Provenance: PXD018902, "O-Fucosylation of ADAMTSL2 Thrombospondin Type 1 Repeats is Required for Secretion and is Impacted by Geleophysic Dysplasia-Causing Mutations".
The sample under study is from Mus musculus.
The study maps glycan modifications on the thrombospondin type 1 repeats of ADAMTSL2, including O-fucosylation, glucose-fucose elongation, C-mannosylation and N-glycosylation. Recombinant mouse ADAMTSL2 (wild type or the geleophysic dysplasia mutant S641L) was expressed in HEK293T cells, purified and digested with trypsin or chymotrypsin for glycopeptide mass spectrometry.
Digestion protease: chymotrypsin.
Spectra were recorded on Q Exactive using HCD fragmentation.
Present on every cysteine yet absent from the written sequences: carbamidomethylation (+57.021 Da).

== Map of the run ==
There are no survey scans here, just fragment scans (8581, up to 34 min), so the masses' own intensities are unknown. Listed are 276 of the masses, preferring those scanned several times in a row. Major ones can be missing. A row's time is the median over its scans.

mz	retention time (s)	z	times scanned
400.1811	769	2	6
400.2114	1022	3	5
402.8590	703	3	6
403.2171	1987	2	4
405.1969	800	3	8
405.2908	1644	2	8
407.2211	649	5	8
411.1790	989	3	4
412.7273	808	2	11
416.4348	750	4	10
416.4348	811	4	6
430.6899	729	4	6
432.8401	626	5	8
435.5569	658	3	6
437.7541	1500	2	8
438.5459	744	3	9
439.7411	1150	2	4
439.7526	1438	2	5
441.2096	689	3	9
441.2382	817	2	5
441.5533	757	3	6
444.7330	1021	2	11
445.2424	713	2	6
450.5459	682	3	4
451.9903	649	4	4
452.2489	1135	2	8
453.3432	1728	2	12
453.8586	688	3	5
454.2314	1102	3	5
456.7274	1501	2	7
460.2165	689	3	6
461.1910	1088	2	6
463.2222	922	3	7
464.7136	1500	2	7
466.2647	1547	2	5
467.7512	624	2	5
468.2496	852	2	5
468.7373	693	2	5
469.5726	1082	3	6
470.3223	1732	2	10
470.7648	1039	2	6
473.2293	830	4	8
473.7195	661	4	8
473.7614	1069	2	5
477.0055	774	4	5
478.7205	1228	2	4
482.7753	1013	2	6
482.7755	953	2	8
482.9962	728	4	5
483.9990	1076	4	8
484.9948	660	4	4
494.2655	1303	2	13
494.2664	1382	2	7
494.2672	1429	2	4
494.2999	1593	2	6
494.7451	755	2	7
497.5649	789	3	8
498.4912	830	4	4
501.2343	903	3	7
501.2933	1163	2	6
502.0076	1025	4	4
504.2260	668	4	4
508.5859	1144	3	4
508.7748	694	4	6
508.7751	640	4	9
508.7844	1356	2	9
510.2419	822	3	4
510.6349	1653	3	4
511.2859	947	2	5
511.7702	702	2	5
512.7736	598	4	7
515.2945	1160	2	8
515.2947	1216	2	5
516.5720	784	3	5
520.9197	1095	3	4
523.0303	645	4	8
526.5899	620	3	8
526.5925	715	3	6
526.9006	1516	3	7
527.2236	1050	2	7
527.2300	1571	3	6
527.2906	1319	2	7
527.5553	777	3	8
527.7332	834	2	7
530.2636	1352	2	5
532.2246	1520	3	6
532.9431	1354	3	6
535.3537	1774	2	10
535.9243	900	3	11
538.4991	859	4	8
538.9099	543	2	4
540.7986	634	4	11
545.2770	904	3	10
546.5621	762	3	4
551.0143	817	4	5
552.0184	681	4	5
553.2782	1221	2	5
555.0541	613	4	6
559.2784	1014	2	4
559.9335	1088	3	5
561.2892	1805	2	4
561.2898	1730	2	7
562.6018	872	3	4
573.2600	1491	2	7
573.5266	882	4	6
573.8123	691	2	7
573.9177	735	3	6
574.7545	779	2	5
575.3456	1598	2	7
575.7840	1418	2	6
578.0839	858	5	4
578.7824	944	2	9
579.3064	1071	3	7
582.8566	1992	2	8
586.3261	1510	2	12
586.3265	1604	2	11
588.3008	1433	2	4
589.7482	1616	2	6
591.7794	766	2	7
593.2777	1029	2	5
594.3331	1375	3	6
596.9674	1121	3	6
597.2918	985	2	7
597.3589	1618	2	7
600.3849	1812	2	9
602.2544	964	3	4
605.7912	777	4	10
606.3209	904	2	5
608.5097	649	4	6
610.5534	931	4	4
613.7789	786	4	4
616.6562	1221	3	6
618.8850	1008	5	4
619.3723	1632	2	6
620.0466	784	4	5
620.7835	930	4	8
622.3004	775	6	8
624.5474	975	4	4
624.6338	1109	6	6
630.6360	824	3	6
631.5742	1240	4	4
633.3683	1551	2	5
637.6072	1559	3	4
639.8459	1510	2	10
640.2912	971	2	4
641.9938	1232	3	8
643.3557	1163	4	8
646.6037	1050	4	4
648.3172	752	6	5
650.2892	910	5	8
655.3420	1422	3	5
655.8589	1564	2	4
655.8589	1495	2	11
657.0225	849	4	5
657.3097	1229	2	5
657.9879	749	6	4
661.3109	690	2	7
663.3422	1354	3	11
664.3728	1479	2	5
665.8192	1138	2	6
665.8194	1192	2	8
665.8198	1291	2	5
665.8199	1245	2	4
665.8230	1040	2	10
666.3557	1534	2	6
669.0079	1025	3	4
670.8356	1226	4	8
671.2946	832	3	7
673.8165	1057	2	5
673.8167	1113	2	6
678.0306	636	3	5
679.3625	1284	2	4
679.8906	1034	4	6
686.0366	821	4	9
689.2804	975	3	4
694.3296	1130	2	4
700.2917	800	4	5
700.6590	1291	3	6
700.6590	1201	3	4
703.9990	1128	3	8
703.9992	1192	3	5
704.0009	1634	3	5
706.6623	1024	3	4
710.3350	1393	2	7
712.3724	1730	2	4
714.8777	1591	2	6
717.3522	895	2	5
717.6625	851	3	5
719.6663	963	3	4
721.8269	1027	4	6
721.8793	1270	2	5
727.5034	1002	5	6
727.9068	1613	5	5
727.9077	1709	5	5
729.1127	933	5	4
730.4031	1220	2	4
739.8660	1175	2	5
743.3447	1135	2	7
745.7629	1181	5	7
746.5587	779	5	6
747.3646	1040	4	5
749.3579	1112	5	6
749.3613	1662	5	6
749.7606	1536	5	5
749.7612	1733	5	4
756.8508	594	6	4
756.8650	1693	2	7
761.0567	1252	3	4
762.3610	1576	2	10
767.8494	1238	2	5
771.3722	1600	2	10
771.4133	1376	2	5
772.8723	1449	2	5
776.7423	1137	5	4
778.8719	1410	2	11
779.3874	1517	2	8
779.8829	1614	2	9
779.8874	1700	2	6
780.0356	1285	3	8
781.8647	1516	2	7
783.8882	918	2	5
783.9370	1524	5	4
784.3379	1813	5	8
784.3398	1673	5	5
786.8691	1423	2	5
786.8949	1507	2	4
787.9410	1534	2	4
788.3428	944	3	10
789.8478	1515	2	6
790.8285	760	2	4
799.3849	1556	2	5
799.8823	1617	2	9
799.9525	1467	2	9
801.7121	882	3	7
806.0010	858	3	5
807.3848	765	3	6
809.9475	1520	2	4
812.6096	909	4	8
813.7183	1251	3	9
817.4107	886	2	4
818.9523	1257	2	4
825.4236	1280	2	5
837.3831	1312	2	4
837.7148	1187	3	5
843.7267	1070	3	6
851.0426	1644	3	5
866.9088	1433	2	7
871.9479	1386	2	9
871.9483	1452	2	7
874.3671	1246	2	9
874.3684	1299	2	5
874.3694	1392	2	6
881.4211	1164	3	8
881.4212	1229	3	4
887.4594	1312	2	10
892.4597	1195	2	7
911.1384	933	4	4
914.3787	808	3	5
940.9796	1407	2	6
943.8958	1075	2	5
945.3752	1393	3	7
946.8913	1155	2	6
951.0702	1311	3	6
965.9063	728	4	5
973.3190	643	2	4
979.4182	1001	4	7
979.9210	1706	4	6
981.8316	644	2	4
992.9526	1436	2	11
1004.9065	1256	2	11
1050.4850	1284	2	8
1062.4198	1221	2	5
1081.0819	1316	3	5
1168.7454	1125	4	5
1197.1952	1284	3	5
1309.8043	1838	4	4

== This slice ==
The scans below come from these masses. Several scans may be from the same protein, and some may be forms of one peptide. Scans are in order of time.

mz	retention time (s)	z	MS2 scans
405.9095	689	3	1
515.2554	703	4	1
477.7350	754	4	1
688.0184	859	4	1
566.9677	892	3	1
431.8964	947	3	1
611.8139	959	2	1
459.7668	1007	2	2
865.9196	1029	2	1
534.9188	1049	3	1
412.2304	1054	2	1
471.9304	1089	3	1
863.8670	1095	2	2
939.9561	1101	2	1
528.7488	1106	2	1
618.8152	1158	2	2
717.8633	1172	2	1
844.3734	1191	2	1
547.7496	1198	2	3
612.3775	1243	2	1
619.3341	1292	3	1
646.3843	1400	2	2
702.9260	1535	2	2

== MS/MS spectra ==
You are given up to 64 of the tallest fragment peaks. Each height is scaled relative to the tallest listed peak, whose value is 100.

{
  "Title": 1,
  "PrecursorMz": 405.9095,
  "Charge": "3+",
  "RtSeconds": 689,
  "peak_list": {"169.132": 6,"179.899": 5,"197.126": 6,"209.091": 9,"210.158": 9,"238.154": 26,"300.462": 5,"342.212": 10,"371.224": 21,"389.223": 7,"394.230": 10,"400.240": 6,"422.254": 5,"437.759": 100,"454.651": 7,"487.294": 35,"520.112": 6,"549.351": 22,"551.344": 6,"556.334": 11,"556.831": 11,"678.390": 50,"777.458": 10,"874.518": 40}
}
Suggested sequence: NKVPVEKRVF 0.99
From: DNA topoisomerase 1 (Top1, Q04750)
Peak labels:
internal-VP-CO	169.132
internal-VP	197.126
b3	342.212
p-NH3+++	400.240
y7++	437.759
y8++	487.294
y4	549.351
y9++	551.344
y5	678.390
y6	777.458
y7	874.518

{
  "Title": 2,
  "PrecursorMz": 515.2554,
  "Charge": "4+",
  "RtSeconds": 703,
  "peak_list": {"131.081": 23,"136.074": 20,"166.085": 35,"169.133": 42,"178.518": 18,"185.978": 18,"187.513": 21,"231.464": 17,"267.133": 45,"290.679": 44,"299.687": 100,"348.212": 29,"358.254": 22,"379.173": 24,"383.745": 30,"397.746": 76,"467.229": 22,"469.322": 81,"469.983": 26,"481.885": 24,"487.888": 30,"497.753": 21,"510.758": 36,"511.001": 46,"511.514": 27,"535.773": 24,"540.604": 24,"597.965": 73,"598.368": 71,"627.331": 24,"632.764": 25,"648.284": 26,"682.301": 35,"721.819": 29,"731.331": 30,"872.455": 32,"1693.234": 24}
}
Suggested sequence: IRAKEPVDCEAQKEHTF 0.90
From: Calsyntenin-3 (Clstn3, Q99JH7)
Peak labels:
y1	166.085
y2	267.133
b5-H2O++	290.679
b5++	299.687
b6++	348.212
b7++	397.746
b4	469.322
p-H2O++++	510.758
p-NH3++++	511.001
b15+++	597.965
b5	598.368
y10++	632.764
y11++	682.301
y12-H2O++	721.819

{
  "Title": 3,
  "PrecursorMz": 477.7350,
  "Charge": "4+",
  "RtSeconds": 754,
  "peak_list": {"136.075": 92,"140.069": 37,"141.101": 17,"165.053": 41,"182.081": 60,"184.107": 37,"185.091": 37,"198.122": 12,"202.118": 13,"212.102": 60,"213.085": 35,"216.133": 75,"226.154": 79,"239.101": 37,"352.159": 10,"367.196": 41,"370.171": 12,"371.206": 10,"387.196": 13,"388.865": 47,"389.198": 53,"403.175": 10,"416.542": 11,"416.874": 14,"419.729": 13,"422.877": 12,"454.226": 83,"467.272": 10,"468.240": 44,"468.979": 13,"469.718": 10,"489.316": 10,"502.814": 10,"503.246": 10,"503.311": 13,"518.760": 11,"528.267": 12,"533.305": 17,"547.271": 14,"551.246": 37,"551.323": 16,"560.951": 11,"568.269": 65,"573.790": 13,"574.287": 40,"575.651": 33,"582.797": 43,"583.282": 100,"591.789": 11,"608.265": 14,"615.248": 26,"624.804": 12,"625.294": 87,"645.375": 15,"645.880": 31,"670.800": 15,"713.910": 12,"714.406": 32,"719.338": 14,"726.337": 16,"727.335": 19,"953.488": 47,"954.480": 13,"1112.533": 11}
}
Suggested sequence: QTPKIMRDPDTGNSKGY 0.99
From: Splicing factor 3B subunit 4 (Sf3b4, Q8QZY9)
Peak labels:
Y immonium	136.075
y1	182.081
internal-SK-H2O	198.122
a2	202.118
b2-H2O	212.102
b2-NH3	213.085
internal-SK	216.133
internal-PK	226.154
y2	239.101
y3	367.196
internal-GNSK	387.196
internal-MRD	403.175
b7-NH3++	419.729
y4	454.226
y5-NH3	551.246
y5	568.269
b10-H2O++	582.797
b10-NH3++	583.282
y6-NH3	608.265
y6	625.294
y12++	670.800
b13-NH3++	719.338
y7	726.337
y13++	727.335
b8-NH3	953.488

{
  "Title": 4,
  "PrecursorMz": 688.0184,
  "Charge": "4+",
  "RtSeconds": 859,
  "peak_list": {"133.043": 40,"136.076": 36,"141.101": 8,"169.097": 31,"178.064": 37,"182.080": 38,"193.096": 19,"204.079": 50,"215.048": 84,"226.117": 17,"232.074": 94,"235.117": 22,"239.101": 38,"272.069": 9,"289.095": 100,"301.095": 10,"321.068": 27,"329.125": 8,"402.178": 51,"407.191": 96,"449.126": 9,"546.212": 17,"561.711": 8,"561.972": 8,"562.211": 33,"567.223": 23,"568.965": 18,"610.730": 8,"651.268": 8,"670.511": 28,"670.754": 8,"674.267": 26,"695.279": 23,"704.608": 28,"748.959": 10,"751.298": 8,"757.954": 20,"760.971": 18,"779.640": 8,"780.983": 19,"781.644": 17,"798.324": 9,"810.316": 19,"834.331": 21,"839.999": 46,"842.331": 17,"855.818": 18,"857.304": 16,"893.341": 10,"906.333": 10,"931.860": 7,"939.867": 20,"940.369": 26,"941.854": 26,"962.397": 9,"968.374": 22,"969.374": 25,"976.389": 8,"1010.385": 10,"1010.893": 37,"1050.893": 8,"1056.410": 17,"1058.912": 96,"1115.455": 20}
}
Suggested sequence: ACCQLPHAVCCEDRQHCCPAGY 0.99
Peak labels:
C(cam) immonium	133.043
Y immonium	136.076
y1	182.080
a2	204.079
internal-PAG	226.117
b2	232.074
y2	239.101
internal-CPA	329.125
internal-CQL	402.178
y4	407.191
internal-CCQ	449.126
internal-CCQL	562.211
y5	567.223
b11-NH3++	670.754
y20+++	839.999
y21+++	893.341
y14++	906.333
y15++	941.854
y16++	1010.385
y17++	1058.912
y18++	1115.455

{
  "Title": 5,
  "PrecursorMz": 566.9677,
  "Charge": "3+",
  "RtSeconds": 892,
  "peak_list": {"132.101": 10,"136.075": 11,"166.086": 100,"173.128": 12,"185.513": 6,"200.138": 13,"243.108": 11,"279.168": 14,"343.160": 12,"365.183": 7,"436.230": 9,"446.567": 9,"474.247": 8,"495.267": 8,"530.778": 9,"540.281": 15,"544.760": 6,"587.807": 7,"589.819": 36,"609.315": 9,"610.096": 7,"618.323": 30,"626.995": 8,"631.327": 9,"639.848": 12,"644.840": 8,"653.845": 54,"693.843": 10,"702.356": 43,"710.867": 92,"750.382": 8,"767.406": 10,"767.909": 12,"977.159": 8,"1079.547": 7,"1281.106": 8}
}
Suggested sequence: KASAHNKNLDVGANIF 0.99
From: Splicing factor 3B subunit 4 (Sf3b4, Q8QZY9)
Peak labels:
y1	166.086
b2	200.138
internal-GAN	243.108
y2	279.168
internal-NLD	343.160
b9-NH3++	474.247
b5	495.267
b10++	540.281
b11++	589.819
b6	609.315
b12++	618.323
b13-H2O++	644.840
b13++	653.845
b14-NH3++	702.356
b14++	710.867
y14++	750.382
b15++	767.406
b15++ M+1	767.909
b10	1079.547

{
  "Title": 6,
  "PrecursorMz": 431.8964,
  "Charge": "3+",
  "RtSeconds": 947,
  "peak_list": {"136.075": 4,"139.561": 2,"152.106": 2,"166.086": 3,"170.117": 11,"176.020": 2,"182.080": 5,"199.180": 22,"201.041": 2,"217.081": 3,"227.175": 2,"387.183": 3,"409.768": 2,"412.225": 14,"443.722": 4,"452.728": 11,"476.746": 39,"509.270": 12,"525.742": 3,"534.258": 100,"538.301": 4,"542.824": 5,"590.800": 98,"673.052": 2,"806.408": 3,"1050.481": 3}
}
Suggested sequence: LLDEERSRLY 0.99
From: Semaphorin-3A (Sema3a, O08665)
Peak labels:
Y immonium	136.075
y1	182.080
a2	199.180
b2	227.175
y6++	412.225
y7++	476.746
y8-NH3++	525.742
y8++	534.258
y4	538.301
y9++	590.800
y6-NH3	806.408
y8-NH3	1050.481

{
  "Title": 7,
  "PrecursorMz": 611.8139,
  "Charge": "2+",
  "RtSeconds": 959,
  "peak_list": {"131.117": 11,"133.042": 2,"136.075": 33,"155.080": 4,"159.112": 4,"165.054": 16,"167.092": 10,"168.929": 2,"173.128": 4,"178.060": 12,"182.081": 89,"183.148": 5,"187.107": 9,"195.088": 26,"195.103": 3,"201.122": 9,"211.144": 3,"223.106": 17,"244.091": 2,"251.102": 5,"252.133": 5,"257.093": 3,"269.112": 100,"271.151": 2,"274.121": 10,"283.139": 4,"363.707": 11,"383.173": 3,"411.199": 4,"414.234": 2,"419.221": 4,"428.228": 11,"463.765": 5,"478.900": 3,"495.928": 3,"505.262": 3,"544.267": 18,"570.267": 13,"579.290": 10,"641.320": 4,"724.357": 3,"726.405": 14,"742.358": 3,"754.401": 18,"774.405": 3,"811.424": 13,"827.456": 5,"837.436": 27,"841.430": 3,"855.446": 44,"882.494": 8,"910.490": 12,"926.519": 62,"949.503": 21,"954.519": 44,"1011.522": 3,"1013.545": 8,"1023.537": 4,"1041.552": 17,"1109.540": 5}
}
Suggested sequence: LCNRPITVSY 0.99
From: Splicing factor 3B subunit 4 (Sf3b4, Q8QZY9)
Peak labels:
C(cam) immonium	133.042
Y immonium	136.075
internal-VS-CO	159.112
internal-TV-CO	173.128
y1	182.081
internal-PI-CO	183.148
internal-VS	187.107
internal-TV	201.122
internal-PI	211.144
y2-H2O	251.102
y2	269.112
internal-NR	271.151
b2	274.121
b7-H2O++	419.221
b7++	428.228
b4	544.267
b5	641.320
a6	726.405
b6	754.401
a7	827.456
b7-H2O	837.436
b7	855.446
a8	926.519
y8	949.503
b8	954.519
b9-H2O	1023.537
b9	1041.552
y9	1109.540

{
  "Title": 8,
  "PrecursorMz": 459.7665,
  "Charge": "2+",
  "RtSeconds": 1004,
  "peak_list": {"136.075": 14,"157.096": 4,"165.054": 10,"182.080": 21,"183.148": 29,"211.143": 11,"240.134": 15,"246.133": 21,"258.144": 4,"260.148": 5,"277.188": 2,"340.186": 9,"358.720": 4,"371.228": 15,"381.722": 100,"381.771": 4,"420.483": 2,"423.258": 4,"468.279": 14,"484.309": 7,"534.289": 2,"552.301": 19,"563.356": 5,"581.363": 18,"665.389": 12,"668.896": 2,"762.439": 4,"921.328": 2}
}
Suggested sequence: GVPIEKIY 0.99
From: DNA topoisomerase 1 (Top1, Q04750)
Peak labels:
Y immonium	136.075
b2	157.096
y1	182.080
internal-PI-CO	183.148
internal-PI	211.143
internal-EK-H2O	240.134
internal-EK	258.144
internal-PIE	340.186
internal-IEK	371.228
y6++	381.722
y3	423.258
internal-PIEK	468.279
internal-IEKI	484.309
y4-H2O	534.289
y4	552.301
internal-PIEKI	581.363
y5	665.389
y6	762.439

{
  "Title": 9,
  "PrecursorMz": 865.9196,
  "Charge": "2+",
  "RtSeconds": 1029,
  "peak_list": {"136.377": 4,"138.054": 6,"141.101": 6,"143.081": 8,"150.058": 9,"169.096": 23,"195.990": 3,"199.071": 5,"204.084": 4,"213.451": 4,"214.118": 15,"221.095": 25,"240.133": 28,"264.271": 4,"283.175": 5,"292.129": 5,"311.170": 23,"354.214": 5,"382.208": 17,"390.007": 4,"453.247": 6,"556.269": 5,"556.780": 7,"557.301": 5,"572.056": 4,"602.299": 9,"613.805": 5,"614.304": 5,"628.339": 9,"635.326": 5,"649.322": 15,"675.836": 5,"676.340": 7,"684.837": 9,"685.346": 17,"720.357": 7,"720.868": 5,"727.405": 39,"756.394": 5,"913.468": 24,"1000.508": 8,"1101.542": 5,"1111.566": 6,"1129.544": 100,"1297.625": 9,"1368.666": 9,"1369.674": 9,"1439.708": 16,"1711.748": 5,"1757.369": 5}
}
Suggested sequence: RALESAAGESEPVAAAAM 0.90
From: Paraspeckle component 1 (Pspc1, Q8R326)
Peak labels:
y1	150.058
internal-AAA	214.118
y2	221.095
y3	292.129
b4-NH3	453.247
b5	557.301
b6	628.339
b13++	649.322
b14-H2O++	675.836
b14-H2O++ M+1	676.340
b14++	684.837
b15++	720.357
b8	756.394
b13	1297.625
b14	1368.666
b14 M+1	1369.674
b15	1439.708

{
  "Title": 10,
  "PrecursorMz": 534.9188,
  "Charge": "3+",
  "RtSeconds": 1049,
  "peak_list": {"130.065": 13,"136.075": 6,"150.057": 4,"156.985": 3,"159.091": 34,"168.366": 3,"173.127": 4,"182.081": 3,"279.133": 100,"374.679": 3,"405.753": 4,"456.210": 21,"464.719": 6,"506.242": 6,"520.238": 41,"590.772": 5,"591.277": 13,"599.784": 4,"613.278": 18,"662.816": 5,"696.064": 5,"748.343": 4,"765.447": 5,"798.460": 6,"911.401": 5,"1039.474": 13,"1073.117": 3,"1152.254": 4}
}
Suggested sequence: AHRDGPNYQWVPY 0.99
From: Semaphorin-3A (Sema3a, O08665)
Peak labels:
Y immonium	136.075
W immonium	159.091
y1	182.081
y2	279.133
b7++	374.679
b8++	456.210
b9++	520.238
b10++	613.278
b11++	662.816
b7	748.343
b8	911.401
b9	1039.474

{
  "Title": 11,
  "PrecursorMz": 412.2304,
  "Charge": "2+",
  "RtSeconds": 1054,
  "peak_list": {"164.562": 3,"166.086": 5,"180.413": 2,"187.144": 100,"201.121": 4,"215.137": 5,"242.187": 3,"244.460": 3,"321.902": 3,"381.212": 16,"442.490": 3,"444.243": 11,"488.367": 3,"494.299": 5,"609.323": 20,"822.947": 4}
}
Suggested sequence: TIDIKSF 0.98
From: Paraspeckle component 1 (Pspc1, Q8R326)
Peak labels:
y1	166.086
a2	187.144
b2	215.137
internal-IK	242.187
y3	381.212
internal-DIKS	444.243
y4	494.299
y5	609.323

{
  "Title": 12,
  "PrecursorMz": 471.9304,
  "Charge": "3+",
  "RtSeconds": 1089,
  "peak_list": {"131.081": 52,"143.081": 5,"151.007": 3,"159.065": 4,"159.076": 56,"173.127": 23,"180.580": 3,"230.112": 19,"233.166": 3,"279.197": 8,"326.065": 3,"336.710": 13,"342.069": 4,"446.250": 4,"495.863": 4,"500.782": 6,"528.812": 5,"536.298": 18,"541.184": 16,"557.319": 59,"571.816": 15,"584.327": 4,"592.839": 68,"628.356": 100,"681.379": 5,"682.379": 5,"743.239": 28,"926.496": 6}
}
Suggested sequence: SAAAGIGVDDLRRL 0.90
From: Mothers against decapentaplegic homolog 4 (Smad4, P97471)
Peak labels:
a2	131.081
internal-AA	143.081
b2	159.076
b3	230.112
y4++	279.197
y5++	336.710
y9++	528.812
y10++	557.319
y11-NH3++	584.327
y11++	592.839
y12++	628.356
y8-NH3	926.496

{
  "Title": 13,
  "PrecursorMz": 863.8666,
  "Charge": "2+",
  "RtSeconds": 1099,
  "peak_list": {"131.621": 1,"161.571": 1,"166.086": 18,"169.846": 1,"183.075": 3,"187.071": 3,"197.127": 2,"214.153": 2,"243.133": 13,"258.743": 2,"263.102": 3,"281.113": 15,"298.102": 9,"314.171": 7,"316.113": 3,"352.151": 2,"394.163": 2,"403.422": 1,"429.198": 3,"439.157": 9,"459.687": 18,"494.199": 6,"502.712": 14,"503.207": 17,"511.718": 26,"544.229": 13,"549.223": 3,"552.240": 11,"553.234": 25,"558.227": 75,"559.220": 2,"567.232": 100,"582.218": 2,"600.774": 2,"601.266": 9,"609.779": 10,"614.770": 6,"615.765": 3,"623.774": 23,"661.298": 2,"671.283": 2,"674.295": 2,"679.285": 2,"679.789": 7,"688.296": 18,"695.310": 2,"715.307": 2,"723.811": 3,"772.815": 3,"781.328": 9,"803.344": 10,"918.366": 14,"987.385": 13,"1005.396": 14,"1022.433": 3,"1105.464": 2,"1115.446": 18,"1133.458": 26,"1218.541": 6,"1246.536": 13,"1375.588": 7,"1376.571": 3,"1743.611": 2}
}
Suggested sequence: [Acetyl]-SGDHLHNDSQIEADF 0.99
From: DNA topoisomerase 1 (Top1, Q04750)
Peak labels:
y1	166.086
b2	187.071
internal-IE	243.133
y2-H2O	263.102
y2	281.113
internal-EAD-H2O	298.102
internal-IEA	314.171
internal-EAD	316.113
y3	352.151
internal-IEAD	429.198
b4	439.157
b8++	459.687
b9-H2O++	494.199
b9++	503.207
b5	552.240
b10-H2O++	558.227
b10++	567.232
b11-H2O++	614.770
b11++	623.774
b6-H2O	671.283
b12-H2O++	679.285
b12-NH3++	679.789
b12++	688.296
b13-NH3++	715.307
b13++	723.811
b14-NH3++	772.815
b14++	781.328
b7	803.344
b8	918.366
b9-H2O	987.385
b9	1005.396
a10	1105.464
b10-H2O	1115.446
b10	1133.458
a11	1218.541
b11	1246.536
b12	1375.588

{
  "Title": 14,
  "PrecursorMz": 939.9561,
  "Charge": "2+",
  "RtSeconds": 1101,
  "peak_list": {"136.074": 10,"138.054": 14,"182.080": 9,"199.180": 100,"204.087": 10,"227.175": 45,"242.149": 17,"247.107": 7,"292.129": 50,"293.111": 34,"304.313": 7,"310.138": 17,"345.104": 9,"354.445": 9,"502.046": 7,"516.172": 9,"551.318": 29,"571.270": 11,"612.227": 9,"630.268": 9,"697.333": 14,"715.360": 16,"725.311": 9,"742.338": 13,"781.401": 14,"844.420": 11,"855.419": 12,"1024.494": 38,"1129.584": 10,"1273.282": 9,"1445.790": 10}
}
Suggested sequence: LIDNDGNIENTEKLQY 0.99
From: Calsyntenin-3 (Clstn3, Q99JH7)
Peak labels:
Y immonium	136.074
y1	182.080
a2	199.180
b2	227.175
internal-LQ	242.149
y2-H2O	292.129
y2-NH3	293.111
y2	310.138
internal-DND	345.104
y4	551.318
b5	571.270
b7-NH3	725.311
b7	742.338
y6	781.401
b8	855.419
y8	1024.494

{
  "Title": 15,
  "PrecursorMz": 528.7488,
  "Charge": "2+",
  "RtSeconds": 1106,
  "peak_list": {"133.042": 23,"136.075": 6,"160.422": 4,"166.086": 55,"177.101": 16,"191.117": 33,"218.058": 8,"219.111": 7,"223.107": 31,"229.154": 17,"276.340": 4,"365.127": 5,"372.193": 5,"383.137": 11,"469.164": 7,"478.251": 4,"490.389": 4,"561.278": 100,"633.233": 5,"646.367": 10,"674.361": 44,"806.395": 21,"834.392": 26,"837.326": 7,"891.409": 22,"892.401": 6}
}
Suggested sequence: RFAGEICGF 0.99
Peak labels:
C(cam) immonium	133.042
y1	166.086
internal-FA-CO	191.117
internal-CG	218.058
internal-FA	219.111
y2	223.107
y3-H2O	365.127
y3	383.137
b5	561.278
a6	646.367
b6	674.361
a7	806.395
b7	834.392
b8	891.409

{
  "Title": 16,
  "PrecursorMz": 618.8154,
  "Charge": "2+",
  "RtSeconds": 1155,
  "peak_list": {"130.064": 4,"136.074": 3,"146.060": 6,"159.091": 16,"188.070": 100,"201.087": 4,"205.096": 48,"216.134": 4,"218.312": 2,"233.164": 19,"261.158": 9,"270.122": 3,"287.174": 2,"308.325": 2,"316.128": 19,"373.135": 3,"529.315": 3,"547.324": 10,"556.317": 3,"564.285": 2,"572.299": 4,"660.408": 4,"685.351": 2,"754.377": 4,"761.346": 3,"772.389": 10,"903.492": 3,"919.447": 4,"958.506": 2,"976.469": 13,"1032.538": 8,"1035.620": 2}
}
Suggested sequence: IFSKAIGDAEW 0.99
From: Transcription initiation factor IIA subunit 1 (Gtf2a1, Q99PM3)
Peak labels:
W immonium	159.091
internal-AE	201.087
y1	205.096
internal-SK	216.134
a2	233.164
b2	261.158
internal-SKA	287.174
y2-H2O	316.128
internal-GDAE	373.135
b5-H2O	529.315
b5	547.324
b6	660.408
y7	761.346
b9	903.492
y9	976.469
b10	1032.538

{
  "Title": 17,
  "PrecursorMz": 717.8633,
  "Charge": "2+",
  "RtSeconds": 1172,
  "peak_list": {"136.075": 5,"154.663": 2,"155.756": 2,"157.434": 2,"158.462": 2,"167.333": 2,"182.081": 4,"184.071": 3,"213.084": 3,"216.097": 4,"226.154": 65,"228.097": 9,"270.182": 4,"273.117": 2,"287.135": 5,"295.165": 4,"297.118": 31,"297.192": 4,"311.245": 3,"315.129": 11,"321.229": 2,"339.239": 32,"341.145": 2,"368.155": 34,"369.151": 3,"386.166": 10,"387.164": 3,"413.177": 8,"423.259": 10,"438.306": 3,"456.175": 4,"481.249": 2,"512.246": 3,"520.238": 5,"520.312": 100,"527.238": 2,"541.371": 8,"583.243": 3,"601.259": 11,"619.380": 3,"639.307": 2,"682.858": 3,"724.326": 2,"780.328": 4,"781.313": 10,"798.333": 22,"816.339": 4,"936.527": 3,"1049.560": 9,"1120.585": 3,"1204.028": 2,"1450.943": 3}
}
Suggested sequence: [Acetyl]-ANSANTNTVPKLY 0.99
From: Transcription initiation factor IIA subunit 1 (Gtf2a1, Q99PM3)
Peak labels:
Y immonium	136.075
y1	182.081
internal-NT	216.097
internal-PK	226.154
b2	228.097
internal-NSA	273.117
a3	287.135
y2	295.165
b3-H2O	297.118
b3	315.129
internal-PKL	339.239
b4-H2O	368.155
b4	386.166
y3	423.259
internal-VPKL	438.306
y4	520.312
b6-H2O	583.243
b6	601.259
y5	619.380
b8-H2O	798.333
b8	816.339
y9	1049.560

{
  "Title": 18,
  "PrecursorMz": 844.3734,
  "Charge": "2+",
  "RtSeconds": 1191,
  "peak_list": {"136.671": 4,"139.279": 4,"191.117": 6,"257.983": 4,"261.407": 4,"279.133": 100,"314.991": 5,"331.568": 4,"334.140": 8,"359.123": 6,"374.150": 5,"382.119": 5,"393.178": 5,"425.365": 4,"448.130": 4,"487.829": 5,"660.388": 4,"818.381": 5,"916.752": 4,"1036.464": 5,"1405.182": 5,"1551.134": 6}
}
Suggested sequence: AFDLKCDSVCVNPY 0.90
From: Mothers against decapentaplegic homolog 4 (Smad4, P97471)
Peak labels:
a2	191.117
y2	279.133
b3	334.140
internal-CVN	374.150
y3	393.178
b9	1036.464

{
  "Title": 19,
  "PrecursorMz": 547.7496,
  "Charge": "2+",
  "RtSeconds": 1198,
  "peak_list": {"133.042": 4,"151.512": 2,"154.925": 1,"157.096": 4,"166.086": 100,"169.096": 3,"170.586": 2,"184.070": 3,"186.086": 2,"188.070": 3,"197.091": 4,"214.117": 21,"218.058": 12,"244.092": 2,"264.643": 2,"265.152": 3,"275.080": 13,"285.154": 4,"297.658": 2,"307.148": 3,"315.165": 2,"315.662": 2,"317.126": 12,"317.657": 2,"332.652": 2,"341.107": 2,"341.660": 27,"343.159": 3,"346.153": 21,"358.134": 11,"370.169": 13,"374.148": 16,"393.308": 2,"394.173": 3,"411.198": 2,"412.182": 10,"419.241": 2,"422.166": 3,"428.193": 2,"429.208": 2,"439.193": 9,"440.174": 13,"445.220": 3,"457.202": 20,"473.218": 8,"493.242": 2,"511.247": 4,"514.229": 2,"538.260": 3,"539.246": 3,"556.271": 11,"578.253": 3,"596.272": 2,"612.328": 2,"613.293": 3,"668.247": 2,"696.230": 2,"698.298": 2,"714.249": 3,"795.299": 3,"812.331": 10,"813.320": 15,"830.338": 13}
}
Suggested sequence: VNAGDVGCGVF 0.99
Peak labels:
C(cam) immonium	133.042
internal-VG	157.096
y1	166.086
internal-NA	186.086
b2-NH3	197.091
b2	214.117
internal-GC	218.058
internal-AGD	244.092
y2	265.152
internal-GCG	275.080
b3	285.154
internal-VGC	317.126
internal-AGDV	343.159
internal-NAGD	358.134
internal-VGCG	374.148
a5	429.208
b5-H2O	439.193
b5-NH3	440.174
b5	457.202
b6-H2O	538.260
b6-NH3	539.246
b6	556.271
b7-NH3	596.272
b7	613.293
b9-H2O	812.331
b9-NH3	813.320
b9	830.338

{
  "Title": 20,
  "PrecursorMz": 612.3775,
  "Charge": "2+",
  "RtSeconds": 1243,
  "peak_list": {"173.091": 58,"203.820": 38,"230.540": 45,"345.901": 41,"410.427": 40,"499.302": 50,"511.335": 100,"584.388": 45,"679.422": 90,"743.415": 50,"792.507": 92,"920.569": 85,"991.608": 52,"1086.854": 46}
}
Suggested sequence: RQLLPALQATL 0.99
From: WW domain-containing adapter protein with coiled-coil (Wac, Q924H7)
Peak labels:
internal-AT	173.091
b4	511.335
b6	679.422
b7	792.507
b8	920.569
b9	991.608

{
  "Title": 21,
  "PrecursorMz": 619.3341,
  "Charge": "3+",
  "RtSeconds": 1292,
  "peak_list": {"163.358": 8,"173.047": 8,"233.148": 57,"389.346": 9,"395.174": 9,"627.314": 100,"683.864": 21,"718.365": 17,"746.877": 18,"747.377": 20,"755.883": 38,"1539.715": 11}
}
Suggested sequence: HYERVVSPGIDLSGLTL 0.90
From: Mothers against decapentaplegic homolog 4 (Smad4, P97471)
Peak labels:
y2	233.148
b11++	627.314
b12++	683.864
b13-H2O++	718.365
b14-H2O++	746.877
b14-NH3++	747.377
b14++	755.883

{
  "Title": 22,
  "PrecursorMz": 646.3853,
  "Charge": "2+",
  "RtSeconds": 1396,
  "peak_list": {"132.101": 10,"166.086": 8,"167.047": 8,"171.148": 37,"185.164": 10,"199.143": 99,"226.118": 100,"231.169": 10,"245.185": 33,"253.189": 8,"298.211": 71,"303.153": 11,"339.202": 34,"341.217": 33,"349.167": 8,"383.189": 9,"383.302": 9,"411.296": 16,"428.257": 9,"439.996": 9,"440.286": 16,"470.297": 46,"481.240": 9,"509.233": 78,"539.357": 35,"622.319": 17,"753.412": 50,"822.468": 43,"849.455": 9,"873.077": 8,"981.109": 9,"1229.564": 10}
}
Suggested sequence: VVVLQPDAPQIL 0.99
From: Calsyntenin-3 (Clstn3, Q99JH7)
Peak labels:
y1	132.101
a2	171.148
b2	199.143
internal-QP	226.118
y2	245.185
b3	298.211
internal-LQP	339.202
internal-VLQ	341.217
a4	383.302
b4	411.296
internal-VVLQ	440.286
y4	470.297
internal-PDAPQ	509.233
b5	539.357
internal-PDAPQI	622.319
y7	753.412
b8	822.468

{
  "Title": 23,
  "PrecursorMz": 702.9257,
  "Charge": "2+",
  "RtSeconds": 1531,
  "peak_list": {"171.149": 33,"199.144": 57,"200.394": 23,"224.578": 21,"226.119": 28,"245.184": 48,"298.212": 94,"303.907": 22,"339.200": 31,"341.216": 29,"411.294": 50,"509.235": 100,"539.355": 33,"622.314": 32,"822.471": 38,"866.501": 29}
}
Relative to scan 22, this peptide measures about 113.08 Da heavier. Shared peaks include scan 22's b2, b3, b4, b5, b8 and y2. Moved by the same mass: that scan's y7 to 866.501 (y8 here).
Suggested sequence: VVVLQPDAPQILL 0.99
From: Calsyntenin-3 (Clstn3, Q99JH7)
Peak labels:
a2	171.149
b2	199.144
internal-QP	226.119
y2	245.184
b3	298.212
internal-LQP	339.200
internal-VLQ	341.216
b4	411.294
internal-PDAPQ	509.235
b5	539.355
internal-PDAPQI	622.314
b8	822.471
y8	866.501

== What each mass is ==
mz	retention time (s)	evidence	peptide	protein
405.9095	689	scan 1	NKVPVEKRVF	Top1
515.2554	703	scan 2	IRAKEPVDCEAQKEHTF	Clstn3
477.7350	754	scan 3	QTPKIMRDPDTGNSKGY	Sf3b4
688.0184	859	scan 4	ACCQLPHAVCCEDRQHCCPAGY	-
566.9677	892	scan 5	KASAHNKNLDVGANIF	Sf3b4
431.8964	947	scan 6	LLDEERSRLY	Sema3a
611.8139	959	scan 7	LCNRPITVSY	Sf3b4
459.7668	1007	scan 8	GVPIEKIY	Top1
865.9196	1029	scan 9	RALESAAGESEPVAAAAM	Pspc1
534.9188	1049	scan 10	AHRDGPNYQWVPY	Sema3a
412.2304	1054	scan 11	TIDIKSF	Pspc1
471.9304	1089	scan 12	SAAAGIGVDDLRRL	Smad4
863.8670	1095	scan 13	[Acetyl]-SGDHLHNDSQIEADF	Top1
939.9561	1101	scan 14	LIDNDGNIENTEKLQY	Clstn3
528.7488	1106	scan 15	RFAGEICGF	-
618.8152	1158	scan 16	IFSKAIGDAEW	Gtf2a1
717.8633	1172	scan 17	[Acetyl]-ANSANTNTVPKLY	Gtf2a1
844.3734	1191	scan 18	AFDLKCDSVCVNPY	Smad4
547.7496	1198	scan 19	VNAGDVGCGVF	-
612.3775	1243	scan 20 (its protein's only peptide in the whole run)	RQLLPALQATL	Wac (rests on one peptide)
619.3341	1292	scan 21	HYERVVSPGIDLSGLTL	Smad4
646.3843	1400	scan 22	VVVLQPDAPQIL	Clstn3
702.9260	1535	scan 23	VVVLQPDAPQILL	Clstn3

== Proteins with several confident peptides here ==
- Scans 1, 8 and 13: 3 peptides of DNA topoisomerase 1 (Top1, Q04750). These scans cover residues 2-16, 541-550 and 739-746 of its 767 residues.
- Scans 2, 14, 22 and 23: 4 peptides of Calsyntenin-3 (Clstn3, Q99JH7). These scans cover residues 91-107, 193-208 and 633-645 of its 956 residues.
- Scans 3, 5 and 7: 3 peptides of Splicing factor 3B subunit 4 (Sf3b4, Q8QZY9). These scans cover residues 88-103, 128-144 and 167-176 of its 424 residues.
- Scans 6 and 10: 2 peptides of Semaphorin-3A (Sema3a, O08665). These scans cover residues 61-70 and 357-369 of its 772 residues.
- Scans 9 and 11: 2 peptides of Paraspeckle component 1 (Pspc1, Q8R326). These scans cover residues 20-37 and 63-69 of its 523 residues.
- Scans 12, 18 and 21: 3 peptides of Mothers against decapentaplegic homolog 4 (Smad4, P97471). These scans cover residues 118-148 and 484-497 of its 551 residues.
- Scans 16 and 17: 2 peptides of Transcription initiation factor IIA subunit 1 (Gtf2a1, Q99PM3). These scans cover residues 2-14 and 368-378 of its 378 residues.